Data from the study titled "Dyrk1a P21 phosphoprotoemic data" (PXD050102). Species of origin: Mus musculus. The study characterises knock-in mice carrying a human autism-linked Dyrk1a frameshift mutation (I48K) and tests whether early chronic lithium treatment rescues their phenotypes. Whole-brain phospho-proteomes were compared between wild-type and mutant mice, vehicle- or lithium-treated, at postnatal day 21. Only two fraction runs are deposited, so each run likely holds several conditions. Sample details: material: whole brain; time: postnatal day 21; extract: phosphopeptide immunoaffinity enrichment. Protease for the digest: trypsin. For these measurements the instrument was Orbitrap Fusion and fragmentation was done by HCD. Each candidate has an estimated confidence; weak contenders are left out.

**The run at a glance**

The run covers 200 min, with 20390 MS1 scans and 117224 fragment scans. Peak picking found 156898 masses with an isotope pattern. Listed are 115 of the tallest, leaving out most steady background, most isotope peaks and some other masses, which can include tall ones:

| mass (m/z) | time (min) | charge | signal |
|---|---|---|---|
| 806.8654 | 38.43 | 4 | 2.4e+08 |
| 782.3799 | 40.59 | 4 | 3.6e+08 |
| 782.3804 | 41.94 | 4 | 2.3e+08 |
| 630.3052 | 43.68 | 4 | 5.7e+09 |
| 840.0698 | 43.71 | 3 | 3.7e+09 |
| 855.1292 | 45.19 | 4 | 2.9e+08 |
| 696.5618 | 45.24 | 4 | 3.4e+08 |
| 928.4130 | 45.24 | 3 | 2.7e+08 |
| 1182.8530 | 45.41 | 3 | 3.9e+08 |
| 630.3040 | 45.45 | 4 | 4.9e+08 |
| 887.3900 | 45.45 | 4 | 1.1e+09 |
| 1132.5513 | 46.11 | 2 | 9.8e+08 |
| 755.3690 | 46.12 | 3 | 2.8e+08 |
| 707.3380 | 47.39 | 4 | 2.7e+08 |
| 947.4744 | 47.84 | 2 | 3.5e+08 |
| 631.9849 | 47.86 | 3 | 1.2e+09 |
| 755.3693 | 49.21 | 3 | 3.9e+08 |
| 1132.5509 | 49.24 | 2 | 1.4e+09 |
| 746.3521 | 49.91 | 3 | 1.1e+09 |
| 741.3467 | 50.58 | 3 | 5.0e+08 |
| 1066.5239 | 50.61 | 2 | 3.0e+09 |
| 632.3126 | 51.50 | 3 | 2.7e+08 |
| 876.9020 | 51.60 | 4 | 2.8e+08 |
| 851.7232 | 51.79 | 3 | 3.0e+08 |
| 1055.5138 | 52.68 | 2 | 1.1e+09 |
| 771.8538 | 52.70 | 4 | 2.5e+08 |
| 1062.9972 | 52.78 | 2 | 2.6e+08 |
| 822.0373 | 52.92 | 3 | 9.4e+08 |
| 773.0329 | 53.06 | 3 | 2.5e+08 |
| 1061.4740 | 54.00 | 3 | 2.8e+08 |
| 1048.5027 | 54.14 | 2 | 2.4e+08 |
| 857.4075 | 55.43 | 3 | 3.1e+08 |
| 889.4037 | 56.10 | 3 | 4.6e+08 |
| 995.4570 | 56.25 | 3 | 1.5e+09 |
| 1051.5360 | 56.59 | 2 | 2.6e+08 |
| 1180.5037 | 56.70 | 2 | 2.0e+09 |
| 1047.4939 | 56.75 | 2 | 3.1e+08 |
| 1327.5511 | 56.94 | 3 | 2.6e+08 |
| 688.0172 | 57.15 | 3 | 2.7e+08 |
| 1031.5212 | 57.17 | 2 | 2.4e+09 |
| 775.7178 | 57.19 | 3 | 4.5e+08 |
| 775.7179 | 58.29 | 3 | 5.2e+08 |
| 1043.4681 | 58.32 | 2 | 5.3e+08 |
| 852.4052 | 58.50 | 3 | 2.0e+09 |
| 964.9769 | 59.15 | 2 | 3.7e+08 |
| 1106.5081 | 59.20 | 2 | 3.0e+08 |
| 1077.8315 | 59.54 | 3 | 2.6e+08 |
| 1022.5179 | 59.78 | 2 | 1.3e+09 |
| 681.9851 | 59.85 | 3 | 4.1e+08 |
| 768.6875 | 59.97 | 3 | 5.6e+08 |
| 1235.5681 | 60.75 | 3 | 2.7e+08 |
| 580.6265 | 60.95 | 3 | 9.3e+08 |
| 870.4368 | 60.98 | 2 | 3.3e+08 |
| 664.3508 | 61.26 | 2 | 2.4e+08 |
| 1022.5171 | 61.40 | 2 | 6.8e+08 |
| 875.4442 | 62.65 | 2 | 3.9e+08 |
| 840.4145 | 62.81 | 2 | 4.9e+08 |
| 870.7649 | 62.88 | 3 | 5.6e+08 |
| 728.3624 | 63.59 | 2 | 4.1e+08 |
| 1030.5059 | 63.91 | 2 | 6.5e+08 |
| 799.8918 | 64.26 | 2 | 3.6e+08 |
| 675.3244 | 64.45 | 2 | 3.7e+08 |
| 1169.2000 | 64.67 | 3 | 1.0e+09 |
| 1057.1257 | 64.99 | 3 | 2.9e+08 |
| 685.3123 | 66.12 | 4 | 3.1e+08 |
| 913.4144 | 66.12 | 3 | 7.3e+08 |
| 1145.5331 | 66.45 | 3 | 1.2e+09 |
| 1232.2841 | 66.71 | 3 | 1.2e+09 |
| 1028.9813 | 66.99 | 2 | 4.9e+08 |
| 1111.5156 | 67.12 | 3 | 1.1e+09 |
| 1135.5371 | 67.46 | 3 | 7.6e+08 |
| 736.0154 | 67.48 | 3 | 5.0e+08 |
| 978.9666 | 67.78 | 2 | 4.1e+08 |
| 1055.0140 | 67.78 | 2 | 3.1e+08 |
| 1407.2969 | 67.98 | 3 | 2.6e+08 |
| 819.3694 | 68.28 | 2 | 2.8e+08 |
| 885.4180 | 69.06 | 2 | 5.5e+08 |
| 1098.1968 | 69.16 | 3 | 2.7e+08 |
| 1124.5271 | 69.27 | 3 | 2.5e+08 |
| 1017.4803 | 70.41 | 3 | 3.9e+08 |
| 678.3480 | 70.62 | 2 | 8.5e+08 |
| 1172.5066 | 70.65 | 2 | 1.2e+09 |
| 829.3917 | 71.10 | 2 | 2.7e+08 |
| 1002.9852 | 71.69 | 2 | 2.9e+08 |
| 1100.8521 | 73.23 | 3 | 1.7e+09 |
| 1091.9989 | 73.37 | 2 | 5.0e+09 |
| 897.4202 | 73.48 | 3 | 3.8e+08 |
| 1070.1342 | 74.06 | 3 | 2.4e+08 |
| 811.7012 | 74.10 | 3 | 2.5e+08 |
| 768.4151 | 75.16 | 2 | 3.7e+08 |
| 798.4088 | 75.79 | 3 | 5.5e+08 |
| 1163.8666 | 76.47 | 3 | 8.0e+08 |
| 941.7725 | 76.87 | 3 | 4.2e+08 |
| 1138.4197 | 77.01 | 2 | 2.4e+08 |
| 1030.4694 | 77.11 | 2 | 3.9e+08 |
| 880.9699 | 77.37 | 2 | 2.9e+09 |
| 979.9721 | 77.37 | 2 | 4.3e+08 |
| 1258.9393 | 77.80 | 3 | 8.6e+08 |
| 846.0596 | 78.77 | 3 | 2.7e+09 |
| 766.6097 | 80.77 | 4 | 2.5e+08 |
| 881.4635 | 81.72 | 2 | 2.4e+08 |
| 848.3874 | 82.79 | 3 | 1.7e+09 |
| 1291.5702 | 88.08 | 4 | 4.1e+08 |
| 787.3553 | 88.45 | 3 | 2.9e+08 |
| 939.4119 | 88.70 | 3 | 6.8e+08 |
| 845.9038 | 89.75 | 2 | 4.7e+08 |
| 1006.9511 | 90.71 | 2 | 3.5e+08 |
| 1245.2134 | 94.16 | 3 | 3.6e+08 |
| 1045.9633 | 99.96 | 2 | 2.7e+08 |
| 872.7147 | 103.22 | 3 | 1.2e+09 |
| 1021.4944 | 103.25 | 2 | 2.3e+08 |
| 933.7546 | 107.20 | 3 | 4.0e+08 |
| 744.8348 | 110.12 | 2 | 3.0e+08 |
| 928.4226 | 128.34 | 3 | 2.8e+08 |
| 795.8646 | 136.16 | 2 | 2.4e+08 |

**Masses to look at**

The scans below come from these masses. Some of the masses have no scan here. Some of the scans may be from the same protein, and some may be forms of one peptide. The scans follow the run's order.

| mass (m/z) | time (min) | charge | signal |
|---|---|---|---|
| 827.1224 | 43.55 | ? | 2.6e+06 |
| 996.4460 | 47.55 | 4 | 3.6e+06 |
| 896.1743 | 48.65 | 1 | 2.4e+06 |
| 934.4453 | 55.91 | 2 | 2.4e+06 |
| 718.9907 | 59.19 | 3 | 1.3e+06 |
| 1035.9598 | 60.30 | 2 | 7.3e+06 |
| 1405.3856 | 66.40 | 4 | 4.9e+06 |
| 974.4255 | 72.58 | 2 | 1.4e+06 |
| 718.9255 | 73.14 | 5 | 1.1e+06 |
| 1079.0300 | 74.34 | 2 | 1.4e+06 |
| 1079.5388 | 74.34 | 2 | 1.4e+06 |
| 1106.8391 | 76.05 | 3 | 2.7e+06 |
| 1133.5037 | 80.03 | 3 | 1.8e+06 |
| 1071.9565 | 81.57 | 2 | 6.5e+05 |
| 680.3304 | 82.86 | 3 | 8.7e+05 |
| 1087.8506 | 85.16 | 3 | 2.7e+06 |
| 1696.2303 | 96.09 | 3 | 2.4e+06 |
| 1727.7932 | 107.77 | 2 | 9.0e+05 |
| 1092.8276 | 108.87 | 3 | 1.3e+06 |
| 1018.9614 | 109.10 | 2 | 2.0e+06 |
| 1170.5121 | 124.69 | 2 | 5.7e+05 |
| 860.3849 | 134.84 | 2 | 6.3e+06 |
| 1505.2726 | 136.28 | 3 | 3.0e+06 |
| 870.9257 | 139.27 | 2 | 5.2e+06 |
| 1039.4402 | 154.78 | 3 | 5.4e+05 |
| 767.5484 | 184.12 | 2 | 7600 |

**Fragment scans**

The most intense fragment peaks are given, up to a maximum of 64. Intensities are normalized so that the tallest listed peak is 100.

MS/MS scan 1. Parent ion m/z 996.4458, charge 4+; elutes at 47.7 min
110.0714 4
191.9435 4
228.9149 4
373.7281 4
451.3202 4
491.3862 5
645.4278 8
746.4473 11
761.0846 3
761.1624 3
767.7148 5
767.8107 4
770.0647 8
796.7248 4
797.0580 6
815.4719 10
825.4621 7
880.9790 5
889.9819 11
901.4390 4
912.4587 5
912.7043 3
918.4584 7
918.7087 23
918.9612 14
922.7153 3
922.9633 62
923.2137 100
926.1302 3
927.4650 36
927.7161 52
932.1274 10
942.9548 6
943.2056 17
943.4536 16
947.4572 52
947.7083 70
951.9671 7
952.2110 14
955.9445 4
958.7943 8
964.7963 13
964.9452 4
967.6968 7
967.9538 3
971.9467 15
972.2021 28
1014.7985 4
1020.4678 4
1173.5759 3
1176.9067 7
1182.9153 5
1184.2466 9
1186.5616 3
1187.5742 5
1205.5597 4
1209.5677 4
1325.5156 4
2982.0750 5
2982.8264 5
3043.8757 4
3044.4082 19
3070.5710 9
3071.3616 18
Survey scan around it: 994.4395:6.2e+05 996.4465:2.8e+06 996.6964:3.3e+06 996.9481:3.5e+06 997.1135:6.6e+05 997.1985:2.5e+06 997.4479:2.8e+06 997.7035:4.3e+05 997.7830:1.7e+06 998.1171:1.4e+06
What each peak is: 451.3202: y1 +K(+304.21), 918.4584: y5, 796.7248: y18+++, 746.4473: b4, 373.7281: b4++, 901.4390: y5-NH3, 880.9790: y14-H3PO4++, 815.4719: b5-H3PO4, 971.9467: precursor-H3PO4++++, 797.0580: y18+++ iso1, 972.2021: precursor-H3PO4++++ iso1
Candidate sequences:
1. (+304.21)-GLRDS(+79.97)PSS(+79.97)SEDREEDEPSSRPVTSQTAS(+79.97)K(+304.21) - 0.10
2. (+304.21)-GLRDS(+79.97)PS(+79.97)SSEDREEDEPSSRPVTSQTAS(+79.97)K(+304.21) - 0.10
3. (+304.21)-GLRDS(+79.97)PSSS(+79.97)EDREEDEPSSRPVTSQTAS(+79.97)K(+304.21) - 0.10
4. anything else - 0.70
Same sequence; the site is what is uncertain.
Protein: Torsin-1A-interacting protein 1 (Tor1aip1, Q921T2), if the peptide is right

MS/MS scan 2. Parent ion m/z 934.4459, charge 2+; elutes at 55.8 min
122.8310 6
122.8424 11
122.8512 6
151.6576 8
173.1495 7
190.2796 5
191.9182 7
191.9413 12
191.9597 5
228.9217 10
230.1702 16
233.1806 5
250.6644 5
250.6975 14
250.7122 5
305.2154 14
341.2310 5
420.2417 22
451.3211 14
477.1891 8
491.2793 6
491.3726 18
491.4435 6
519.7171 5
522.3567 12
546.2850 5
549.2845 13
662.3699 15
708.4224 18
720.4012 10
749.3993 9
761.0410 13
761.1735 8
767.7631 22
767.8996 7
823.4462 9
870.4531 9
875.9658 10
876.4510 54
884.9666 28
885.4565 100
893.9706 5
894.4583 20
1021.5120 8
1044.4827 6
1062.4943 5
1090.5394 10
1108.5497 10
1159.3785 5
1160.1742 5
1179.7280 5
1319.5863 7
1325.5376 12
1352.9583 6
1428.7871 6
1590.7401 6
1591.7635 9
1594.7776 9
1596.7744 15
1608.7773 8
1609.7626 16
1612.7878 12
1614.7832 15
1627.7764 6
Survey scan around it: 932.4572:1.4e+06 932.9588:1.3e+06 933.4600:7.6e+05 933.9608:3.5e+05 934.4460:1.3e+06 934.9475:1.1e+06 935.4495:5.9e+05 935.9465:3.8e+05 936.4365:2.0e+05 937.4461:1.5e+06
What each peak is: 451.3211: y1 +K(+304.21), 522.3567: y2 +A, 708.4224: y4 +GE, 823.4462: y5 +D, 420.2417: b1 +(+304.21)-D, 549.2845: b2 +E, 662.3699: b3 +L, 749.3993: b4 +S, 1021.5120: y7-H3PO4, 1108.5497: y8-H3PO4, 1062.4943: b7-H3PO4, 885.4565: precursor-H3PO4++, 305.2154: cleaved tag
Candidate sequences:
1. (+304.21)-DELSS(+79.97)EDGEAK(+304.21) - 0.98
Protein: Ribosome quality control complex subunit NEMF (Nemf, Q8CCP0)

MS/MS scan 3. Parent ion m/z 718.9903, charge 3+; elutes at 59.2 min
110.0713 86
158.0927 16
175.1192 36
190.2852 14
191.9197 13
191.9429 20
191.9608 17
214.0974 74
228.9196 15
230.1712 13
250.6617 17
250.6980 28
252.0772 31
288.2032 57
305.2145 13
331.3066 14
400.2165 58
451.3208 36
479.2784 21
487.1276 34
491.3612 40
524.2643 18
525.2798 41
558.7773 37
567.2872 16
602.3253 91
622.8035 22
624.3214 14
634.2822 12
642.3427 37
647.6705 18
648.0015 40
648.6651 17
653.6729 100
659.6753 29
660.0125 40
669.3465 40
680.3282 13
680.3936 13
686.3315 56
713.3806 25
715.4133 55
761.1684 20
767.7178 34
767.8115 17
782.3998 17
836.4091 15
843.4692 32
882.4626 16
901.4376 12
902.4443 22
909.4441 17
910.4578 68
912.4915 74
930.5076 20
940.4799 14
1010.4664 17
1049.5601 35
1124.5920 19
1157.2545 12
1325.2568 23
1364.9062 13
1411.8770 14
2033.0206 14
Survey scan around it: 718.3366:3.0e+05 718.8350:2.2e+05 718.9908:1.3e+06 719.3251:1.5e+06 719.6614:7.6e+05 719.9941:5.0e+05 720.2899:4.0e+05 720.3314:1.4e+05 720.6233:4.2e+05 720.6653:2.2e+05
What each peak is: 175.1192: y1 +R, 288.2032: y2 +L, 602.3253: y5 +GQE, 715.4133: y6 +L, 843.4692: y7 +Q, 1010.4664: y8 +S(+79.97), 479.2784: b2 +(+304.21)-SS, 642.3427: b3 +Y, 713.3806: b4 +A, 158.0927: y1-NH3, 400.2165: y3-NH3, 912.4915: y8-H3PO4, 525.2798: y9-H3PO4++, 782.3998: b5-H3PO4, 910.4578: b6-H3PO4, 524.2643: b7-H3PO4++, 686.3315: precursor-H3PO4+++, 110.0713: H immonium, 305.2145: cleaved tag
Candidate sequences:
1. (+304.21)-SSYAS(+79.97)QHS(+79.97)QLGQELR - 0.99
Protein: Plakophilin-4 (Pkp4, Q68FH0)

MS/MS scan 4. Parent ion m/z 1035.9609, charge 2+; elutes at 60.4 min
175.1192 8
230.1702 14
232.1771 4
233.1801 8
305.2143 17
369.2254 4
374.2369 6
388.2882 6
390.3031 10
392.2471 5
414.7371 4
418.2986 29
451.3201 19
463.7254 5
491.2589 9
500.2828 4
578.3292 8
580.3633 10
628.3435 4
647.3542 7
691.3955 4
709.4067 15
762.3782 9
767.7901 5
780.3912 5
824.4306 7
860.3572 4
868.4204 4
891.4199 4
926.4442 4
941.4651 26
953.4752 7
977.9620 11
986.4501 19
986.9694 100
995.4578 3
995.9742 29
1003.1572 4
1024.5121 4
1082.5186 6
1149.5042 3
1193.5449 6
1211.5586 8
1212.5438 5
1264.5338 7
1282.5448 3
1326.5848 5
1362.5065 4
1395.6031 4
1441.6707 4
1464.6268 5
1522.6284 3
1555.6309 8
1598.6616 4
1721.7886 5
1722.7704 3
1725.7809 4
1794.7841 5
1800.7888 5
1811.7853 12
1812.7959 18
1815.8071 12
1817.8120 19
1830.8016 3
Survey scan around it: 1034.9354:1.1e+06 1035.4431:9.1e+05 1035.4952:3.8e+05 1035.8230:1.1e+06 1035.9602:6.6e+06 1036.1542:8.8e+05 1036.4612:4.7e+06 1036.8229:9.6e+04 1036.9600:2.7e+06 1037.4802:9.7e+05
What each peak is: 451.3201: y1 +K(+304.21), 580.3633: y2 +E, 709.4067: y3 +E, 824.4306: y4 +D, 953.4752: y5 +E, 1082.5186: y6 +E, 1211.5586: y7 +E, 1326.5848: y8 +D, 418.2986: b1 +(+304.21)-I, 578.3292: b2 +C(+57.02), 860.3572: b4 +S(+79.97)D, 1362.5065: b8, 691.3955: y3-H2O, 1193.5449: y7-H2O, 1395.6031: y9-H3PO4, 1555.6309: y10-H3PO4, 647.3542: b3-H3PO4, 762.3782: b4-H3PO4, 891.4199: b5-H3PO4, 1149.5042: b7-H3PO4, 1264.5338: b8-H3PO4, 1522.6284: b10-H3PO4, 390.3031: a1, 986.9694: precursor-H3PO4++, 305.2143: cleaved tag
Candidate sequences:
1. (+304.21)-IC(+57.02)S(+79.97)DEEEDEEK(+304.21) - 0.99
Protein: Ubinuclein-1 (Ubn1, Q4G0F8)

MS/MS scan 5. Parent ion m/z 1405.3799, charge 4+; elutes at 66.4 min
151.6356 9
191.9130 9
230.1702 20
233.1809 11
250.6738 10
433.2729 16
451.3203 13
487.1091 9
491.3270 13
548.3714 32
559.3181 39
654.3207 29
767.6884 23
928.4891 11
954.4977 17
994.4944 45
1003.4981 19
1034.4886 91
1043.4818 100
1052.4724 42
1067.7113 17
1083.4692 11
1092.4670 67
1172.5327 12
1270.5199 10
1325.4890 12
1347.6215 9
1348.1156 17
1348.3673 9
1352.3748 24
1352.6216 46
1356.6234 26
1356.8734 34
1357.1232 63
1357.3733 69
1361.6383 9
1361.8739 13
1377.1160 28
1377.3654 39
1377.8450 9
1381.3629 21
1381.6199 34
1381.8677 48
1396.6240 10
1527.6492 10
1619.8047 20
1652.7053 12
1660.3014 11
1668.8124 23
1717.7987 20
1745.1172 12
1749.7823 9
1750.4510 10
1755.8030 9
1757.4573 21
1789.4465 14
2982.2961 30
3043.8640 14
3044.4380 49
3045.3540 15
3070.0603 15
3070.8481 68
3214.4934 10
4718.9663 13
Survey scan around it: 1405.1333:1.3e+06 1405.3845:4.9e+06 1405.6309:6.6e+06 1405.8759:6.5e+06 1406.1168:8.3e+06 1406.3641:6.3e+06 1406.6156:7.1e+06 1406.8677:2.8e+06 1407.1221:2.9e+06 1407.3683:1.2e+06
What each peak is: no ion series assigned
Candidate sequences: no peptide assigned

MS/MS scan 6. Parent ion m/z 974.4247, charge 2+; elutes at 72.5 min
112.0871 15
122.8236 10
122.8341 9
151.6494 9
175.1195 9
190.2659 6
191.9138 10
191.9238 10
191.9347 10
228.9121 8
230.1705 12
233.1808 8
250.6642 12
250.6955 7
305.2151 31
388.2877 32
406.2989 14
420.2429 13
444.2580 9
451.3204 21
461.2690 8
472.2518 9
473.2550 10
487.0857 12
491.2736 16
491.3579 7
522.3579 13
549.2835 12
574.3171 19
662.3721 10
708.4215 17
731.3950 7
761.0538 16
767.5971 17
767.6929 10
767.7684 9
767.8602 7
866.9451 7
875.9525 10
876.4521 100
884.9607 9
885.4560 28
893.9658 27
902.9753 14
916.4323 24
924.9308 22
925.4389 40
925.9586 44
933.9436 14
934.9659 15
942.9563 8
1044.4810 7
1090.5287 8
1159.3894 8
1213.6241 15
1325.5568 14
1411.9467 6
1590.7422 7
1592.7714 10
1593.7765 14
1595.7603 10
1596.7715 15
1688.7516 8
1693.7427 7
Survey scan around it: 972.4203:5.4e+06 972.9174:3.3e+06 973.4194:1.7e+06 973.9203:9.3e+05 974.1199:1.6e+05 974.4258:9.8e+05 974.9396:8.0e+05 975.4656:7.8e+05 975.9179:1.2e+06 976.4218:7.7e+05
Relative to scan 2, this peptide measures about 79.96 Da heavier. The peaks in common include that scan's b1, b2, b3, y1, y2 and y4.
What each peak is: 451.3204: y1 +K(+304.21), 522.3579: y2 +A, 708.4215: y4 +GE, 420.2429: b1 +(+304.21)-D, 549.2835: b2 +E, 662.3721: b3 +L, 731.3950: b4-H3PO4, 925.4389: precursor-H3PO4++, 305.2151: cleaved tag
Candidate sequences:
1. (+304.21)-DELS(+79.97)S(+79.97)EDGEAK(+304.21) - 0.90
Protein: Ribosome quality control complex subunit NEMF (Nemf, Q8CCP0)

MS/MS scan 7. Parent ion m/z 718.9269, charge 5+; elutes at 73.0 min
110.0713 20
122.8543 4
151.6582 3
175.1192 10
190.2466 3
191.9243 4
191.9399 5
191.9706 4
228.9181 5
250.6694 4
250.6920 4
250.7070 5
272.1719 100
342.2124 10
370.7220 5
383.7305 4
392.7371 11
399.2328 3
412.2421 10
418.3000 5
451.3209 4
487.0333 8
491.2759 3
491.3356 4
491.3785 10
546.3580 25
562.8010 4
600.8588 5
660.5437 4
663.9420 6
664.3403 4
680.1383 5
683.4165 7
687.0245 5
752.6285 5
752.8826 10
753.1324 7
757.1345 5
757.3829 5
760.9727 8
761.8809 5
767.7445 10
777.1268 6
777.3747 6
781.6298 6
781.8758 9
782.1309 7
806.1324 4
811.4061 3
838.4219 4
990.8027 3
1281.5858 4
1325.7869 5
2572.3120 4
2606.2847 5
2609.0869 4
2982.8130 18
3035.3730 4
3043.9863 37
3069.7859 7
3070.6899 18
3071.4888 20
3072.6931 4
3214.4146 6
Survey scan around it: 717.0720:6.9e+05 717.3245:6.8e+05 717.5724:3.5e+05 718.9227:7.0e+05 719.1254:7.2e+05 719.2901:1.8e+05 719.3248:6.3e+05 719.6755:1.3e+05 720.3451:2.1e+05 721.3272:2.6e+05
What each peak is: 175.1192: y1 +R, 272.1719: y2 +P, 418.3000: b1 +(+304.21)-L, 546.3580: b2 +Q, 683.4165: b3 +H, 342.2124: b3++, 383.7305: b4-H3PO4++, 412.2421: b5-H3PO4++, 110.0713: H immonium
Candidate sequences:
1. (+304.21)-LQHT(+79.97)GPADDGATRS(+79.97)PS(+79.97)IDS(+79.97)IQK(+304.21)DPR - 0.50
2. (+304.21)-LQHT(+79.97)GPADDGAT(+79.97)RS(+79.97)PSIDS(+79.97)IQK(+304.21)DPR - 0.15
3. (+304.21)-LQHT(+79.97)GPADDGAT(+79.97)RS(+79.97)PS(+79.97)IDSIQK(+304.21)DPR - 0.15
4. (+304.21)-LQHT(+79.97)GPADDGAT(+79.97)RSPS(+79.97)IDS(+79.97)IQK(+304.21)DPR - 0.05
5. anything else - 0.15
Same sequence; the site is what is uncertain.
Protein: Plakophilin-4 (Pkp4, Q68FH0)

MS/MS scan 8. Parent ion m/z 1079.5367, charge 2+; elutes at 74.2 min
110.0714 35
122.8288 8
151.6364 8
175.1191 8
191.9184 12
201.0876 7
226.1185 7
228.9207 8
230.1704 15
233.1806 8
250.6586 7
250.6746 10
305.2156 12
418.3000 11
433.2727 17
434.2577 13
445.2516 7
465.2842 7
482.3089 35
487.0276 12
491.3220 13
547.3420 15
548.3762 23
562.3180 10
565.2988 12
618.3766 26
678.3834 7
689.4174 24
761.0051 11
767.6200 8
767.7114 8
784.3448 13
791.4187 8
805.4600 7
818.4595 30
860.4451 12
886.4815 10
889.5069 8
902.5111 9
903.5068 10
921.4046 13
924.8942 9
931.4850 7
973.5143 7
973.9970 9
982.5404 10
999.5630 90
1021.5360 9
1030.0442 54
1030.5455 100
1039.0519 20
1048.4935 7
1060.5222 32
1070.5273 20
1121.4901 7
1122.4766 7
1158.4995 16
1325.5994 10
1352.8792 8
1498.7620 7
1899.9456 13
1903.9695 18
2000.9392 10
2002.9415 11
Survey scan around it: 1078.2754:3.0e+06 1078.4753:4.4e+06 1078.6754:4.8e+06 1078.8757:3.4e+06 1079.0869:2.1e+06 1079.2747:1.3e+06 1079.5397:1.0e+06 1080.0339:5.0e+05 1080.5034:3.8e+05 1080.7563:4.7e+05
What each peak is: 482.3089: y4, 805.4600: y7 +PPE, 902.5111: y8 +P, 999.5630: y9 +P, 433.2727: b1 +(+304.21)-Q, 562.3180: b2 +E, 791.4187: b4 +TQ, 1158.4995: b7 +S(+79.97)AE, 465.2842: y4-NH3, 982.5404: y9-NH3, 860.4451: b5-H3PO4, 931.4850: b6-H3PO4, 1060.5222: b7-H3PO4, 1030.0442: precursor-H3PO4++, 1070.5273: precursor-NH3++, 305.2156: cleaved tag, 903.5068: y8 iso1, 1030.5455: precursor-H3PO4++ iso1
Candidate sequences:
1. (+304.21)-QETQS(+79.97)AEPPPPEPPRI selected as M+1 - 0.95
Protein: CD99 antigen-like protein 2 (Cd99l2, Q8BIF0)

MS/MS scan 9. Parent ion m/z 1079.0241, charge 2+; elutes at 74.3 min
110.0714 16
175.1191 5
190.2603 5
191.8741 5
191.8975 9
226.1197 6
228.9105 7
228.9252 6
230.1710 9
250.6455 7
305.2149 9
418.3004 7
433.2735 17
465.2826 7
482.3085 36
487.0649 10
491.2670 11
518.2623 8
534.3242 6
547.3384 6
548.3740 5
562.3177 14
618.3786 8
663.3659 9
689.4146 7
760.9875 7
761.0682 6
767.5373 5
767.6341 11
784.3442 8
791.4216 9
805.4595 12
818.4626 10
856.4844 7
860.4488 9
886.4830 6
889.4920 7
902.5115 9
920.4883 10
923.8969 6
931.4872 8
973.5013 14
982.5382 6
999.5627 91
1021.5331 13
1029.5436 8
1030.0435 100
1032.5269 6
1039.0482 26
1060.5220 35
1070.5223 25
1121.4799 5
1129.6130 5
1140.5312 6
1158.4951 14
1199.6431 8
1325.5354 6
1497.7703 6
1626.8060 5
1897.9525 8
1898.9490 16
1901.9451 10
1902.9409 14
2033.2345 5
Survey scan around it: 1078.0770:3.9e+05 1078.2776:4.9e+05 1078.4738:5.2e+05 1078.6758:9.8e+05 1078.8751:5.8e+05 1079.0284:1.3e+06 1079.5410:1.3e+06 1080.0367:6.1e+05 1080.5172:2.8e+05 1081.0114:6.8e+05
What each peak is: 482.3085: y4, 805.4595: y7 +PPE, 902.5115: y8 +P, 999.5627: y9 +P, 1199.6431: y11 +AE, 433.2735: b1 +(+304.21)-Q, 562.3177: b2 +E, 663.3659: b3 +T, 791.4216: b4 +Q, 1158.4951: b7 +S(+79.97)AE, 465.2826: y4-NH3, 982.5382: y9-NH3, 1497.7703: y14-H3PO4, 1626.8060: y15-H3PO4, 860.4488: b5-H3PO4, 931.4872: b6-H3PO4, 1060.5220: b7-H3PO4, 534.3242: a2, 1030.0435: precursor-H3PO4++, 1070.5223: precursor-NH3++, 518.2623: internal-PPPPE, 305.2149: cleaved tag
Candidate sequences:
1. (+304.21)-QETQS(+79.97)AEPPPPEPPRI - 0.99
Protein: CD99 antigen-like protein 2 (Cd99l2, Q8BIF0)

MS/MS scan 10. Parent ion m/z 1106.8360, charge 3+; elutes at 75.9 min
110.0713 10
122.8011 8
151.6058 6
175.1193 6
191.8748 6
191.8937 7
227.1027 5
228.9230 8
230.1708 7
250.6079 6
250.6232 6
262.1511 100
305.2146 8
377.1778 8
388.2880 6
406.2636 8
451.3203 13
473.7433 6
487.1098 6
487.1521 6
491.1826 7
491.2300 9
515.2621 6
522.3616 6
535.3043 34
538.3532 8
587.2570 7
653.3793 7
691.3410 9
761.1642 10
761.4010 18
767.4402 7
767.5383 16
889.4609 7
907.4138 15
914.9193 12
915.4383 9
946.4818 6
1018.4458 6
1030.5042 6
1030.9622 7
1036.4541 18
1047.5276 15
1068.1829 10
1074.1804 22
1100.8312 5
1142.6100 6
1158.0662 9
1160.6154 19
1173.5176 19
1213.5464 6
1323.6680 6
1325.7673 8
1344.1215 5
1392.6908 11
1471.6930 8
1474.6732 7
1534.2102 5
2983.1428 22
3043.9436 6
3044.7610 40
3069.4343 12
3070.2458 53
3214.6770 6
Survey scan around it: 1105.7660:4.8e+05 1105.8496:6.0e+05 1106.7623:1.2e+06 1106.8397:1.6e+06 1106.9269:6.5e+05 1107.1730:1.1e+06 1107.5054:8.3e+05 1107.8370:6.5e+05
What each peak is: 175.1193: y1 +R, 262.1511: y2 +S, 377.1778: y3 +N(+0.98), 691.3410: y7, 907.4138: y9 +SE, 1036.4541: y10 +E, 1173.5176: y11 +H, 587.2570: y11++, 1474.6732: y14 +TSL, 914.9193: y17++ +PEQ, 406.2636: b1 +(+304.21)-T, 535.3043: b2 +E, 761.4010: b4 +PE, 889.4609: b5 +Q, 946.4818: b6 +G, 1047.5276: b7 +T, 1160.6154: b8 +L, 1323.6680: b9 +Y, 1018.4458: y10-H2O, 1030.9622: y19-H3PO4++, 1030.5042: b7-NH3, 1142.6100: b8-H2O, 1392.6908: b10-H3PO4, 1074.1804: precursor-H3PO4+++, 1100.8312: precursor-H2O+++, 227.1027: internal-EP, 110.0713: H immonium, 305.2146: cleaved tag
Candidate sequences:
1. (+304.21)-TEPEQGTLYS(+79.97)PEQTSLHESEGSLGN(+0.98)SR - 0.90
Protein: Plakophilin-4 (Pkp4, Q68FH0)

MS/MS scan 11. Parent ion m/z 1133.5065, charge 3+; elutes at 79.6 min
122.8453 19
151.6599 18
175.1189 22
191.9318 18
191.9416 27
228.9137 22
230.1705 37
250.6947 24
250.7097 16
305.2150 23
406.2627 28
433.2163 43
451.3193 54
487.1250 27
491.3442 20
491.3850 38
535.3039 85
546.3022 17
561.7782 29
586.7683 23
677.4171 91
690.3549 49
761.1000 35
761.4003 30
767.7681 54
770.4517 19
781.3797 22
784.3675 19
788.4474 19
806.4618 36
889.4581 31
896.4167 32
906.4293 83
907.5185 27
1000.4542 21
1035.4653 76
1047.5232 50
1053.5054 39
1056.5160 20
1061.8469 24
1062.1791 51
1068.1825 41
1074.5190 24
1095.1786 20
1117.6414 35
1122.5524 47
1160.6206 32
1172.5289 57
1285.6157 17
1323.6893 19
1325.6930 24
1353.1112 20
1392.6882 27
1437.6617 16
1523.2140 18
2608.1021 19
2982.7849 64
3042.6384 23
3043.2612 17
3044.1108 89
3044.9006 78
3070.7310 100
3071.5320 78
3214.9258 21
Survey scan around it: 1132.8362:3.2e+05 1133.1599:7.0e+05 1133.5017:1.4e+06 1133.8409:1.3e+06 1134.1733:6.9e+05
What each peak is: 175.1189: y1 +R, 433.2163: y4 +GNS, 546.3022: y5 +L, 690.3549: y7 +GS, 906.4293: y9 +SE, 1035.4653: y10 +E, 1172.5289: y11 +H, 586.7683: y11++, 1285.6157: y12 +L, 406.2627: b1 +(+304.21)-T, 535.3039: b2 +E, 761.4003: b4 +PE, 889.4581: b5 +Q, 1047.5232: b7 +GT, 1160.6206: b8 +L, 1392.6882: b10-H3PO4, 305.2150: cleaved tag
Candidate sequences:
1. (+304.21)-TEPEQGTLYS(+79.97)PEQTS(+79.97)LHESEGSLGNSR selected as M+1 - 0.50
2. (+304.21)-TEPEQGTLYS(+79.97)PEQT(+79.97)SLHESEGSLGNSR selected as M+1 - 0.35
3. (+304.21)-TEPEQGTLYSPEQT(+79.97)S(+79.97)LHESEGSLGNSR selected as M+1 - 0.10
Same sequence; the site is what is uncertain.
Protein: Plakophilin-4 (Pkp4, Q68FH0)

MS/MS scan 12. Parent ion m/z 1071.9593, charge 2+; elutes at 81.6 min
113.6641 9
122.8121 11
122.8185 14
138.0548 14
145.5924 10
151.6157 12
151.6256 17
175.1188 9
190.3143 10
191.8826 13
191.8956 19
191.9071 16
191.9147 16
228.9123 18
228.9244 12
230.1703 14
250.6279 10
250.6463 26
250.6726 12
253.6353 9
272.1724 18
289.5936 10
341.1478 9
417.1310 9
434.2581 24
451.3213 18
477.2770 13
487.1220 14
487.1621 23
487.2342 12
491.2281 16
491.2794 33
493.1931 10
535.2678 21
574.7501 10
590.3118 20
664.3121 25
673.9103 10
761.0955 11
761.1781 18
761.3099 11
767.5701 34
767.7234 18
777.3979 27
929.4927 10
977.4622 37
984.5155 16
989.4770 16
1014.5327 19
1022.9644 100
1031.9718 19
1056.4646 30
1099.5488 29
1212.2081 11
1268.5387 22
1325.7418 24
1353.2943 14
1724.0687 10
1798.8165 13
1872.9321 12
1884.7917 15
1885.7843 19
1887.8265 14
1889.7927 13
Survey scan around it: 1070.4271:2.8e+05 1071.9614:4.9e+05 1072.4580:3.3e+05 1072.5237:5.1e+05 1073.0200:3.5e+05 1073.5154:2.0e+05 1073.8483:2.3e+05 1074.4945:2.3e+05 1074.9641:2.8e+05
What each peak is: 175.1188: y1 +R, 272.1724: y2 +P, 535.2678: b2 +(+304.21)-DD, 664.3121: b3 +E, 777.3979: b4 +L, 989.4770: b6 +PD, 1056.4646: y8-H3PO4, 1268.5387: y10-H3PO4, 1022.9644: precursor-H3PO4++
Candidate sequences:
1. (+304.21)-DDELPDYTYC(+57.02)S(+79.97)QPR - 0.40
2. (+304.21)-DDELPDYT(+79.97)YC(+57.02)SQPR - 0.30
3. anything else - 0.30
Same sequence; the site is what is uncertain.
Protein: RIKEN cDNA B630019K06 gene (B630019K06Rik, Q7TNS5), if the peptide is right

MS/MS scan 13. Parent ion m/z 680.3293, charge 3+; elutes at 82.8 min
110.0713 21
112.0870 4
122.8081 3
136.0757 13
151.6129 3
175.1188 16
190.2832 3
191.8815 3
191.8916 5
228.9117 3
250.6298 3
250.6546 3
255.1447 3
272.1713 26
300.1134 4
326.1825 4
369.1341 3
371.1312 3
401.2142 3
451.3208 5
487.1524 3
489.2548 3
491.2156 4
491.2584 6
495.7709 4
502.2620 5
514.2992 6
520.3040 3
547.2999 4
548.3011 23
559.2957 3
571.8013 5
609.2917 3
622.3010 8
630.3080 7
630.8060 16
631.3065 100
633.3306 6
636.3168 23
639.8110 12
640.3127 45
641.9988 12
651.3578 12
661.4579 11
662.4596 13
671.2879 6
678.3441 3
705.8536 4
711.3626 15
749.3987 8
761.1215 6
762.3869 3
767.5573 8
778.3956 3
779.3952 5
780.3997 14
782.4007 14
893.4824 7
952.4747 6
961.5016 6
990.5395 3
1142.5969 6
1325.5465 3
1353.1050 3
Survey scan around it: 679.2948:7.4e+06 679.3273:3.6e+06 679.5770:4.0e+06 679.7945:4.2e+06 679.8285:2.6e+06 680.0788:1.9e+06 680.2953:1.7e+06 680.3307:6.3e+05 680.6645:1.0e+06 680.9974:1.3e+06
What each peak is: 175.1188: y1 +R, 272.1713: y2 +P, 401.2142: y3 +E, 514.2992: y4 +L, 651.3578: y5 +H, 326.1825: y5++, 548.3011: b3 +(+304.21)-DGA, 711.3626: b4 +Y, 782.4007: b5 +A, 255.1447: y2-NH3, 762.3869: y6-NH3, 952.4747: b7-H3PO4, 520.3040: a3, 110.0713: H immonium, 112.0870: R-NH3 immonium, 136.0757: Y immonium
Candidate sequences:
1. (+304.21)-DGAYATS(+79.97)PLQHLEPR - 0.80
2. (+304.21)-DGAYAT(+79.97)SPLQHLEPR - 0.10
Same sequence; the site is what is uncertain.
Protein: RIKEN cDNA B630019K06 gene (B630019K06Rik, Q7TNS5)

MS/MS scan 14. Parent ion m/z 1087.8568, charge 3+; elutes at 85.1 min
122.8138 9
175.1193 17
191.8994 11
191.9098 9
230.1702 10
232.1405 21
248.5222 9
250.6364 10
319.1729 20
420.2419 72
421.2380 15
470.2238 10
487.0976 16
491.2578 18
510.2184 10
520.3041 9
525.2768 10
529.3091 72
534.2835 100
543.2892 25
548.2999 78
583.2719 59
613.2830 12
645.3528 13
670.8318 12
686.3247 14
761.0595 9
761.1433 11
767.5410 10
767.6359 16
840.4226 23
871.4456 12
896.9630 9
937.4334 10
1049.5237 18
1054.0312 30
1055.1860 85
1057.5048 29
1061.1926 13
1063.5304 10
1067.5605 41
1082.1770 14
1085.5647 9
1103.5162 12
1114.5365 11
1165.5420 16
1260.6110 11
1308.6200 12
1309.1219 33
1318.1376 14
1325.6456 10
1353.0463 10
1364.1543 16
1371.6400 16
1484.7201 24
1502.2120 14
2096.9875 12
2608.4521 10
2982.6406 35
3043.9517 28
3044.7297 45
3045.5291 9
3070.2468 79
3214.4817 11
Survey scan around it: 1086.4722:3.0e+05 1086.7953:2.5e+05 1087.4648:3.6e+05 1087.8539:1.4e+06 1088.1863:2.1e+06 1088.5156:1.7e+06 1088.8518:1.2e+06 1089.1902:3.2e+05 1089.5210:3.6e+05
What each peak is: 175.1193: y1 +R, 232.1405: y2 +G, 319.1729: y3 +S, 529.3091: y5 +PL, 470.2238: y8++ +SRS(+79.97), 1165.5420: y10 +PE, 583.2719: y10++, 420.2419: b1 +(+304.21)-D, 548.2999: b2 +Q, 645.3528: b3 +P, 871.4456: b5 +PE, 1057.5048: b7 +AD, 1114.5365: b8 +G, 1371.6400: b10 +QE, 1484.7201: b11 +L, 2096.9875: b17, 421.2380: y8-H3PO4++, 1067.5605: y10-H3PO4, 534.2835: y10-H3PO4++, 670.8318: y13-H3PO4++, 840.4226: y16-H3PO4++, 896.9630: y17-H3PO4++, 937.4334: y17-NH3++, 1054.0312: y20-H3PO4++, 1308.6200: y25-H3PO4++, 1318.1376: b22-H3PO4++, 520.3041: a2, 1055.1860: precursor-H3PO4+++, 1082.1770: precursor-NH3+++, 510.2184: internal-PPEAD, 613.2830: internal-PLEASD, 1309.1219: y25-H3PO4++ iso1
Candidate sequences:
1. (+304.21)-DQPPEADGQELPLEASDPESRS(+79.97)PLSGR - 0.80
2. (+304.21)-DQPPEADGQELPLEASDPES(+79.97)RSPLSGR - 0.10
Same sequence; the site is what is uncertain.
Protein: Calcium/calmodulin-dependent protein kinase kinase 2 (Camkk2, Q8C078)

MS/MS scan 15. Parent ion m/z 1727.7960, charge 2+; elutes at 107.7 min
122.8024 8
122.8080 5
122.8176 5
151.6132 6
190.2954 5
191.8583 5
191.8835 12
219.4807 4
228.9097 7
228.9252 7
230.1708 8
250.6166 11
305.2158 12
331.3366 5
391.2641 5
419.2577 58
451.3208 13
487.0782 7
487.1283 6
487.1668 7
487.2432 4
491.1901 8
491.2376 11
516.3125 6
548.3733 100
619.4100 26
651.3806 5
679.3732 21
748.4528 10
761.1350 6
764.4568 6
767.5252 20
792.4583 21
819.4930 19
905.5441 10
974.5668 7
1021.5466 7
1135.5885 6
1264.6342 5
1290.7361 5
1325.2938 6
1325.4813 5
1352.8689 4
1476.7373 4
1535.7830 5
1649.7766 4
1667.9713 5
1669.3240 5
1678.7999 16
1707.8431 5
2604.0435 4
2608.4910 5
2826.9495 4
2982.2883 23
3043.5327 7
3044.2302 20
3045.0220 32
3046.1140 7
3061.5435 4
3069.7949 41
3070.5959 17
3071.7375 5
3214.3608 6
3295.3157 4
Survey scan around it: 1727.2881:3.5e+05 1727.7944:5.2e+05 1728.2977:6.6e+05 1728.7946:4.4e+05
What each peak is: 451.3208: y1 +K(+304.21), 548.3733: y2 +P, 619.4100: y3 +A, 748.4528: y4 +E, 819.4930: y5 +A, 1021.5466: y7 +SD, 1135.5885: y8 +N, 1264.6342: y9 +E, 1535.7830: y12 +ASI, 1707.8431: y14 +GD, 419.2577: b1 +(+304.21)-N, 516.3125: b2 +P, 679.3732: b3 +Y, 792.4583: b4 +L, 905.5441: b5 +L, 974.5668: b6-H3PO4, 391.2641: a1, 651.3806: a3, 305.2158: cleaved tag
Candidate sequences:
1. (+304.21)-NPYLLS(+79.97)EEEDGDGDASIENSDAEAPK(+304.21) selected as M+1 - 0.99
Protein: Ribosome quality control complex subunit NEMF (Nemf, Q8CCP0)

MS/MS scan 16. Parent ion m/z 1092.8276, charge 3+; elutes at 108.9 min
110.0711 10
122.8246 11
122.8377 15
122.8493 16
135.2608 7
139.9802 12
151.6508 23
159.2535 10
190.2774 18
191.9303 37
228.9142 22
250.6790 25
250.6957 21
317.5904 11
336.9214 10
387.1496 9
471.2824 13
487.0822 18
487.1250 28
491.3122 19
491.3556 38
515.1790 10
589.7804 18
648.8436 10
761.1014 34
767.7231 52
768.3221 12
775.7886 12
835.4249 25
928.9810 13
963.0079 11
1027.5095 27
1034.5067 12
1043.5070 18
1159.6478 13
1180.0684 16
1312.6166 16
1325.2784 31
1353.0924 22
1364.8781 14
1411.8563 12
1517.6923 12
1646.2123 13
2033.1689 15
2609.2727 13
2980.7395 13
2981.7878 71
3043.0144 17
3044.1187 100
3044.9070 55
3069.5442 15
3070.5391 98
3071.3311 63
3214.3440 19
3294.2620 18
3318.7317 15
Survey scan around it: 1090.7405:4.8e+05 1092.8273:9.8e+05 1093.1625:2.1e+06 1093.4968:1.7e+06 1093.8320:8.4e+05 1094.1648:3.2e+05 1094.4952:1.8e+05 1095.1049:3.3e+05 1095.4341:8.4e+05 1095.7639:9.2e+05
What each peak is: no ion series assigned
Candidate sequences: not identified

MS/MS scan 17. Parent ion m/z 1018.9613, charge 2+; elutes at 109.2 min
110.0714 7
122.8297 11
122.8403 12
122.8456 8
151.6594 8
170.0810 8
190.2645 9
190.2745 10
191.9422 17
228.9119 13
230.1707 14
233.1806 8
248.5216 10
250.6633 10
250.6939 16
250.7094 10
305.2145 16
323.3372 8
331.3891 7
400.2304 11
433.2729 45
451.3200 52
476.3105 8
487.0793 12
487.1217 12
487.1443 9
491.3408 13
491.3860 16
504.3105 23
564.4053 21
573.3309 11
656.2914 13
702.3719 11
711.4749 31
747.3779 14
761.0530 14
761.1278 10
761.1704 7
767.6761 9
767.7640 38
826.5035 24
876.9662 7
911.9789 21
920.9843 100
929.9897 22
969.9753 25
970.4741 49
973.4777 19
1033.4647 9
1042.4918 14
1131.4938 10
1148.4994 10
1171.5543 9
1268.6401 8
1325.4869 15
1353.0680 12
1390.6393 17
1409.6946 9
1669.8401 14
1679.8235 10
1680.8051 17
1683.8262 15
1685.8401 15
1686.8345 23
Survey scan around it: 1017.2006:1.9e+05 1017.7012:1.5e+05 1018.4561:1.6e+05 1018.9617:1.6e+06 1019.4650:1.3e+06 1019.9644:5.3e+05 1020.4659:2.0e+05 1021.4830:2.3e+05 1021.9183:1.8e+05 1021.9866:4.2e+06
What each peak is: 451.3200: y1 +K(+304.21), 564.4053: y2 +I, 711.4749: y3 +F, 826.5035: y4 +D, 433.2729: b1 +(+304.21)-Q, 504.3105: b2 +A, 1268.6401: y8-H3PO4, 573.3309: b3-H3PO4, 702.3719: b4-H3PO4, 476.3105: a2, 969.9753: precursor-H3PO4++, 305.2145: cleaved tag, 970.4741: precursor-H3PO4++ iso1
Candidate sequences:
1. (+304.21)-QAS(+79.97)ES(+79.97)EDDFIK(+304.21) - 0.99
Protein: Ubinuclein-1 (Ubn1, Q4G0F8)

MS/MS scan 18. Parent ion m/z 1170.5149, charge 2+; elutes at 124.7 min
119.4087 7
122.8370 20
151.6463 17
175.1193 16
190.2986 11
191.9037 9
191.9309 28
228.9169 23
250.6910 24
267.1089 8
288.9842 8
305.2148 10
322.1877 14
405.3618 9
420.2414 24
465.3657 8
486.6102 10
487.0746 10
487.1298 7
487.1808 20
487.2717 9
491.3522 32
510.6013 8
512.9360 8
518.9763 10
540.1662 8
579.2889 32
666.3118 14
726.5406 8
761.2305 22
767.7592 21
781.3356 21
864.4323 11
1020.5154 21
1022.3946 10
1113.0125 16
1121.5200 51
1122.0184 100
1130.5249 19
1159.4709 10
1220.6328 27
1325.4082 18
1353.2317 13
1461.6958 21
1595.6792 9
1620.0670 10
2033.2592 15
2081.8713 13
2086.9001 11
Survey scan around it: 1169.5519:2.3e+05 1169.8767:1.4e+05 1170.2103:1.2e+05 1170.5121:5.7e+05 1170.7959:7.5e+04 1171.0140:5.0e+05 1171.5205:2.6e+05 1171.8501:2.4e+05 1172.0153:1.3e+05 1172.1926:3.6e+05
What each peak is: 175.1193: y1 +R, 322.1877: y2 +F, 579.2889: y4 +QE, 864.4323: y7 +GLD, 1020.5154: y9 +GV, 1220.6328: y11 +SL, 420.2414: b1 +(+304.21)-D, 666.3118: b3 +MD, 781.3356: b4 +D, 1461.6958: y14-H3PO4, 1022.3946: b7-H3PO4, 1121.5200: precursor-H3PO4++, 305.2148: cleaved tag, 1122.0184: precursor-H3PO4++ iso1
Candidate sequences:
1. (+304.21)-DMDDGS(+79.97)DSLGVGLDQEFR - 0.98
Protein: Ubinuclein-1 (Ubn1, Q4G0F8)

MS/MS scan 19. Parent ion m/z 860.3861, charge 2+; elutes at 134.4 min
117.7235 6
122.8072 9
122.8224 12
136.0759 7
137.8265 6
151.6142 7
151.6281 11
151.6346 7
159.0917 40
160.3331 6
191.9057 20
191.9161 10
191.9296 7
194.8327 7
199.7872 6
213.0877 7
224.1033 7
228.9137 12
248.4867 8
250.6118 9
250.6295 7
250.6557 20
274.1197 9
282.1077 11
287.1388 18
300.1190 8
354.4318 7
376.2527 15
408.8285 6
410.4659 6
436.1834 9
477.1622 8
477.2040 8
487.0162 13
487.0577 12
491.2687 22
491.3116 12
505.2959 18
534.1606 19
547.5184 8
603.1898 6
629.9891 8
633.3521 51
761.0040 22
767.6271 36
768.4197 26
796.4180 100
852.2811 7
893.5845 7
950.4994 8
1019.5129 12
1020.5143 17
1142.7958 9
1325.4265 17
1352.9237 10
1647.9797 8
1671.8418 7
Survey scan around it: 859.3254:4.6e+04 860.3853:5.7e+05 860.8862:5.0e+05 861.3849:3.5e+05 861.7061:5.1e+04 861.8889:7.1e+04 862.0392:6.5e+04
What each peak is: 376.2527: b1 +(+304.21)-A, 505.2959: b2 +E, 633.3521: b3 +Q, 796.4180: b4 +Y, 950.4994: b6 +PG, 1019.5129: b7-H3PO4, 768.4197: a4, 282.1077: internal-PDS-H2O, 300.1190: internal-PDS, 534.1606: internal-PGS(+79.97)PD, 136.0759: Y immonium, 159.0917: W immonium
Candidate sequences:
1. (+304.21)-AEQYPGS(+79.97)PDSWV - 0.70
2. (+304.21)-AEQYPGSPDS(+79.97)WV - 0.25
Same sequence; the site is what is uncertain.
Protein: Plakophilin-4 (Pkp4, Q68FH0)

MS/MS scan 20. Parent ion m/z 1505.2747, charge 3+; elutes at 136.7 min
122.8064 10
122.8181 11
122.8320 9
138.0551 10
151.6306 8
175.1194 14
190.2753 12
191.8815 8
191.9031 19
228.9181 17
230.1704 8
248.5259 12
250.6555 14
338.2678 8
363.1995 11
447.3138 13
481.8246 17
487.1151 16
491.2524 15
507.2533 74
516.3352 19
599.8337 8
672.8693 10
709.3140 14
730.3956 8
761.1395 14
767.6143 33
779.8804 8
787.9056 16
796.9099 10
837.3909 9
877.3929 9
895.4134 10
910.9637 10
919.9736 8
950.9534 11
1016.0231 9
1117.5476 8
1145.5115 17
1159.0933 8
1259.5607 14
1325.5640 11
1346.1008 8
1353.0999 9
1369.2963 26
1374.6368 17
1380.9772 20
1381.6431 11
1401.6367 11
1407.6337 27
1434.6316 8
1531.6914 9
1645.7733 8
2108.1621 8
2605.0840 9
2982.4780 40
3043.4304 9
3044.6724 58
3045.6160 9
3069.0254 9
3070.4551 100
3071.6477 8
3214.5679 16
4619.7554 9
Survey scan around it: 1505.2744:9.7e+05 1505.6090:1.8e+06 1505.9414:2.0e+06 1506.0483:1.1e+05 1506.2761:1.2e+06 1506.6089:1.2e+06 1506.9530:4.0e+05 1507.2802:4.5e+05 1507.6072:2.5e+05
What each peak is: 175.1194: y1 +R, 363.1995: y3 +TS, 507.2533: y5 +GS, 709.3140: y7 +SD, 895.4134: y9 +SV, 1145.5115: y11 +SY, 1259.5607: y12 +N, 447.3138: b2++ +(+304.21)-K(+304.21)R, 481.8246: b3-H3PO4++
Candidate sequences:
1. (+304.21)-K(+304.21)RS(+79.97)SS(+79.97)EDDDLDVES(+79.97)DFDDAS(+79.97)INSYSVSDGSTSR - 0.35
2. (+304.21)-K(+304.21)RS(+79.97)S(+79.97)SEDDDLDVES(+79.97)DFDDAS(+79.97)INSYSVSDGSTSR - 0.25
3. anything else - 0.40
Same sequence; the site is what is uncertain.
Protein: Chromodomain-helicase-DNA-binding protein 4 (Chd4, Q6PDQ2), if the peptide is right

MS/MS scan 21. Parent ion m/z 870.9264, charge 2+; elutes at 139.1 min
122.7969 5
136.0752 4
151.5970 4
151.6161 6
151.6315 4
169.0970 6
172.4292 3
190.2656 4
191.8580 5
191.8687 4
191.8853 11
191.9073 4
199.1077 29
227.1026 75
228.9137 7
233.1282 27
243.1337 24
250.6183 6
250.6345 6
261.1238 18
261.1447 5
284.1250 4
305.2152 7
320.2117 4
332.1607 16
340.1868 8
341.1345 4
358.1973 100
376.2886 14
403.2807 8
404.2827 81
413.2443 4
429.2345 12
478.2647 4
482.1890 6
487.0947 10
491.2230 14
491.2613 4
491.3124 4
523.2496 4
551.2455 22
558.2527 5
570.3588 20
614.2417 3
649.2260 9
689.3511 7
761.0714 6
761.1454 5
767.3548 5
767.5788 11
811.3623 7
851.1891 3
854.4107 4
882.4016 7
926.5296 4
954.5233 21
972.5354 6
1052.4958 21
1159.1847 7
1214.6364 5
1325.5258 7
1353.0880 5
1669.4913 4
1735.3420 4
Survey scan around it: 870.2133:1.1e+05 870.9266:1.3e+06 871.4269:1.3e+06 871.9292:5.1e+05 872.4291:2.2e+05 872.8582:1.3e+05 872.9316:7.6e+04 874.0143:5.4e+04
What each peak is: 261.1447: y2 +EL, 358.1973: y3 +P, 429.2345: y4 +A, 689.3511: y6 +PY, 404.2827: b1 +(+304.21)-V, 1052.4958: b7, 243.1337: y2-H2O, 340.1868: y3-H2O, 570.3588: b3-H3PO4, 954.5233: b7-H3PO4, 1214.6364: b9-H3PO4, 376.2886: a1, 169.0970: internal-AP, 199.1077: internal-PT, 227.1026: internal-EP, 233.1282: internal-PY-CO, 261.1238: internal-PY, 284.1250: internal-GEP, 332.1607: internal-PYA, 558.2527: internal-PYAPE, 649.2260: internal-PS(+79.97)PTGE, 136.0752: Y immonium, 305.2152: cleaved tag
Candidate sequences:
1. (+304.21)-VPS(+79.97)PTGEPYAPEL - 0.95
2. (+304.21)-VPSPT(+79.97)GEPYAPEL - 0.05
Same sequence; the site is what is uncertain.
Protein: Molybdate-anion transporter (Mfsd5, Q921Y4)

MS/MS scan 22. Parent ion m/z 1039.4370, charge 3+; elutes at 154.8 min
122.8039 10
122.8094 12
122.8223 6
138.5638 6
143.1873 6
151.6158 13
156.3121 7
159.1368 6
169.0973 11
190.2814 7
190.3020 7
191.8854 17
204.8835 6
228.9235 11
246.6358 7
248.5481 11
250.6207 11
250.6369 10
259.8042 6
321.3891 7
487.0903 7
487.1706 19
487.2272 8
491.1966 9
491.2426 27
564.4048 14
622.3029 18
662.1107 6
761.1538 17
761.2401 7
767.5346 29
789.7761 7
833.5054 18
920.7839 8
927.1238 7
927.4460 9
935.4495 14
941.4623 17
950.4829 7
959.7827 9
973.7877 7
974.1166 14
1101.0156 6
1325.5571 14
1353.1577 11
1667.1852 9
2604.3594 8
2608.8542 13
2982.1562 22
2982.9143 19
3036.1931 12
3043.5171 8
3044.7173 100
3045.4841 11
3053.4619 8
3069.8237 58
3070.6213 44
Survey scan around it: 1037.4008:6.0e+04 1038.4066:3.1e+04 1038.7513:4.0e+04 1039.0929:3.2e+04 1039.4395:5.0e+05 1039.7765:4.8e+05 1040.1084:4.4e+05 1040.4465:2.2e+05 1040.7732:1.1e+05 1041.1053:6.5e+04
What each peak is: no ion series assigned
Candidate sequences: no reliable match

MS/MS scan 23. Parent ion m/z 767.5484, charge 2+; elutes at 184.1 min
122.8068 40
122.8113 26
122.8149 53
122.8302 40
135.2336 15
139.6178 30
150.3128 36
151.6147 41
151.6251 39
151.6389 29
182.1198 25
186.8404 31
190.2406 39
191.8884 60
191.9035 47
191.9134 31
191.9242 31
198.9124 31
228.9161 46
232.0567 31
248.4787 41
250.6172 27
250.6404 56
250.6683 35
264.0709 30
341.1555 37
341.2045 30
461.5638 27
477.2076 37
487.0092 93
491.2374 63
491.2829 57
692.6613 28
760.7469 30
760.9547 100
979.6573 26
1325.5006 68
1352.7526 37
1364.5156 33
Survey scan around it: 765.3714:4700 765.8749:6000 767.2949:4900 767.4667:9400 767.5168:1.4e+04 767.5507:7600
What each peak is: no ion series assigned
Candidate sequences: none found

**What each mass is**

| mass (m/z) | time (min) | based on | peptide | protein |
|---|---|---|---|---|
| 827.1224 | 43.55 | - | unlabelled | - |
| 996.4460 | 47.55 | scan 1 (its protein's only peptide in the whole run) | (+304.21)-GLRDS(+79.97)PSS(+79.97)SEDREEDEPSSRPVTSQTAS(+79.97)K(+304.21) (only a guess) | Tor1aip1, if the peptide is right (rests on one peptide) |
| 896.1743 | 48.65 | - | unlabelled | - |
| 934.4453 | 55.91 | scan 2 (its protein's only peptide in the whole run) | (+304.21)-DELSS(+79.97)EDGEAK(+304.21) | Nemf (rests on one peptide) |
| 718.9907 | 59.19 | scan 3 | (+304.21)-SSYAS(+79.97)QHS(+79.97)QLGQELR | Pkp4 |
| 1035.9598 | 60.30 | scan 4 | (+304.21)-IC(+57.02)S(+79.97)DEEEDEEK(+304.21) | Ubn1 |
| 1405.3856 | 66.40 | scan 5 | unlabelled | - |
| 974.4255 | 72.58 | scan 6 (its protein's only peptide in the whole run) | (+304.21)-DELS(+79.97)S(+79.97)EDGEAK(+304.21) | Nemf (rests on one peptide) |
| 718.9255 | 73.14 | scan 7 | (+304.21)-LQHT(+79.97)GPADDGATRS(+79.97)PS(+79.97)IDS(+79.97)IQK(+304.21)DPR (site uncertain) | Pkp4 |
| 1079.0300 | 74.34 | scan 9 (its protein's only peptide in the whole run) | (+304.21)-QETQS(+79.97)AEPPPPEPPRI | Cd99l2 (rests on one peptide) |
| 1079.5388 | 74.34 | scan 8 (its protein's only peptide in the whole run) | (+304.21)-QETQS(+79.97)AEPPPPEPPRI selected as M+1 | Cd99l2 (rests on one peptide) |
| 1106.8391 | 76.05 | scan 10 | (+304.21)-TEPEQGTLYS(+79.97)PEQTSLHESEGSLGN(+0.98)SR | Pkp4 |
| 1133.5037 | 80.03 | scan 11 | (+304.21)-TEPEQGTLYS(+79.97)PEQTS(+79.97)LHESEGSLGNSR selected as M+1 (site uncertain) | Pkp4 |
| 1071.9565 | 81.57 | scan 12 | (+304.21)-DDELPDYTYC(+57.02)S(+79.97)QPR (only a guess) | RIKEN cDNA B630019K06 gene (Q7TNS5), if the peptide is right |
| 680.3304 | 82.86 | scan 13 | (+304.21)-DGAYATS(+79.97)PLQHLEPR (site uncertain) | RIKEN cDNA B630019K06 gene (Q7TNS5) |
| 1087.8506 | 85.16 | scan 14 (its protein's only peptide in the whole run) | (+304.21)-DQPPEADGQELPLEASDPESRS(+79.97)PLSGR (site uncertain) | Camkk2 (rests on one peptide) |
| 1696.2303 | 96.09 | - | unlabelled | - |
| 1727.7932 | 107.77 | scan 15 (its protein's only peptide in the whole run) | (+304.21)-NPYLLS(+79.97)EEEDGDGDASIENSDAEAPK(+304.21) selected as M+1 | Nemf (rests on one peptide) |
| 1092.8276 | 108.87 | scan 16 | unlabelled | - |
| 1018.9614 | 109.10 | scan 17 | (+304.21)-QAS(+79.97)ES(+79.97)EDDFIK(+304.21) | Ubn1 |
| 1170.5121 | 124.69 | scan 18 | (+304.21)-DMDDGS(+79.97)DSLGVGLDQEFR | Ubn1 |
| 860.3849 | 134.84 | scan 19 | (+304.21)-AEQYPGS(+79.97)PDSWV (site uncertain) | Pkp4 |
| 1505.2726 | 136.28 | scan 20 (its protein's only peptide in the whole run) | (+304.21)-K(+304.21)RS(+79.97)SS(+79.97)EDDDLDVES(+79.97)DFDDAS(+79.97)INSYSVSDGSTSR (only a guess) | Chd4, if the peptide is right (rests on one peptide) |
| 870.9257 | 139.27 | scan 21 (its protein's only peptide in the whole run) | (+304.21)-VPS(+79.97)PTGEPYAPEL (site uncertain) | Mfsd5 (rests on one peptide) |
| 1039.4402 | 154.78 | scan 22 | unlabelled | - |
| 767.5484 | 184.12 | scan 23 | unlabelled | - |

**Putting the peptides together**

- Scans 2, 6 and 15: 2 peptides of Ribosome quality control complex subunit NEMF (Nemf, Q8CCP0). These scans cover residues 412-437 and 734-744 of its 1064 residues.
- Scans 3, 7, 10, 11 and 19: 4 peptides of Plakophilin-4 (Pkp4, Q68FH0). These scans cover residues 118-144, 387-401, 496-520 and 1179-1190 of its 1190 residues.
- Scans 4, 17 and 18: 3 peptides of Ubinuclein-1 (Ubn1, Q4G0F8). These scans cover residues 171-181, 331-348 and 491-501 of its 1135 residues.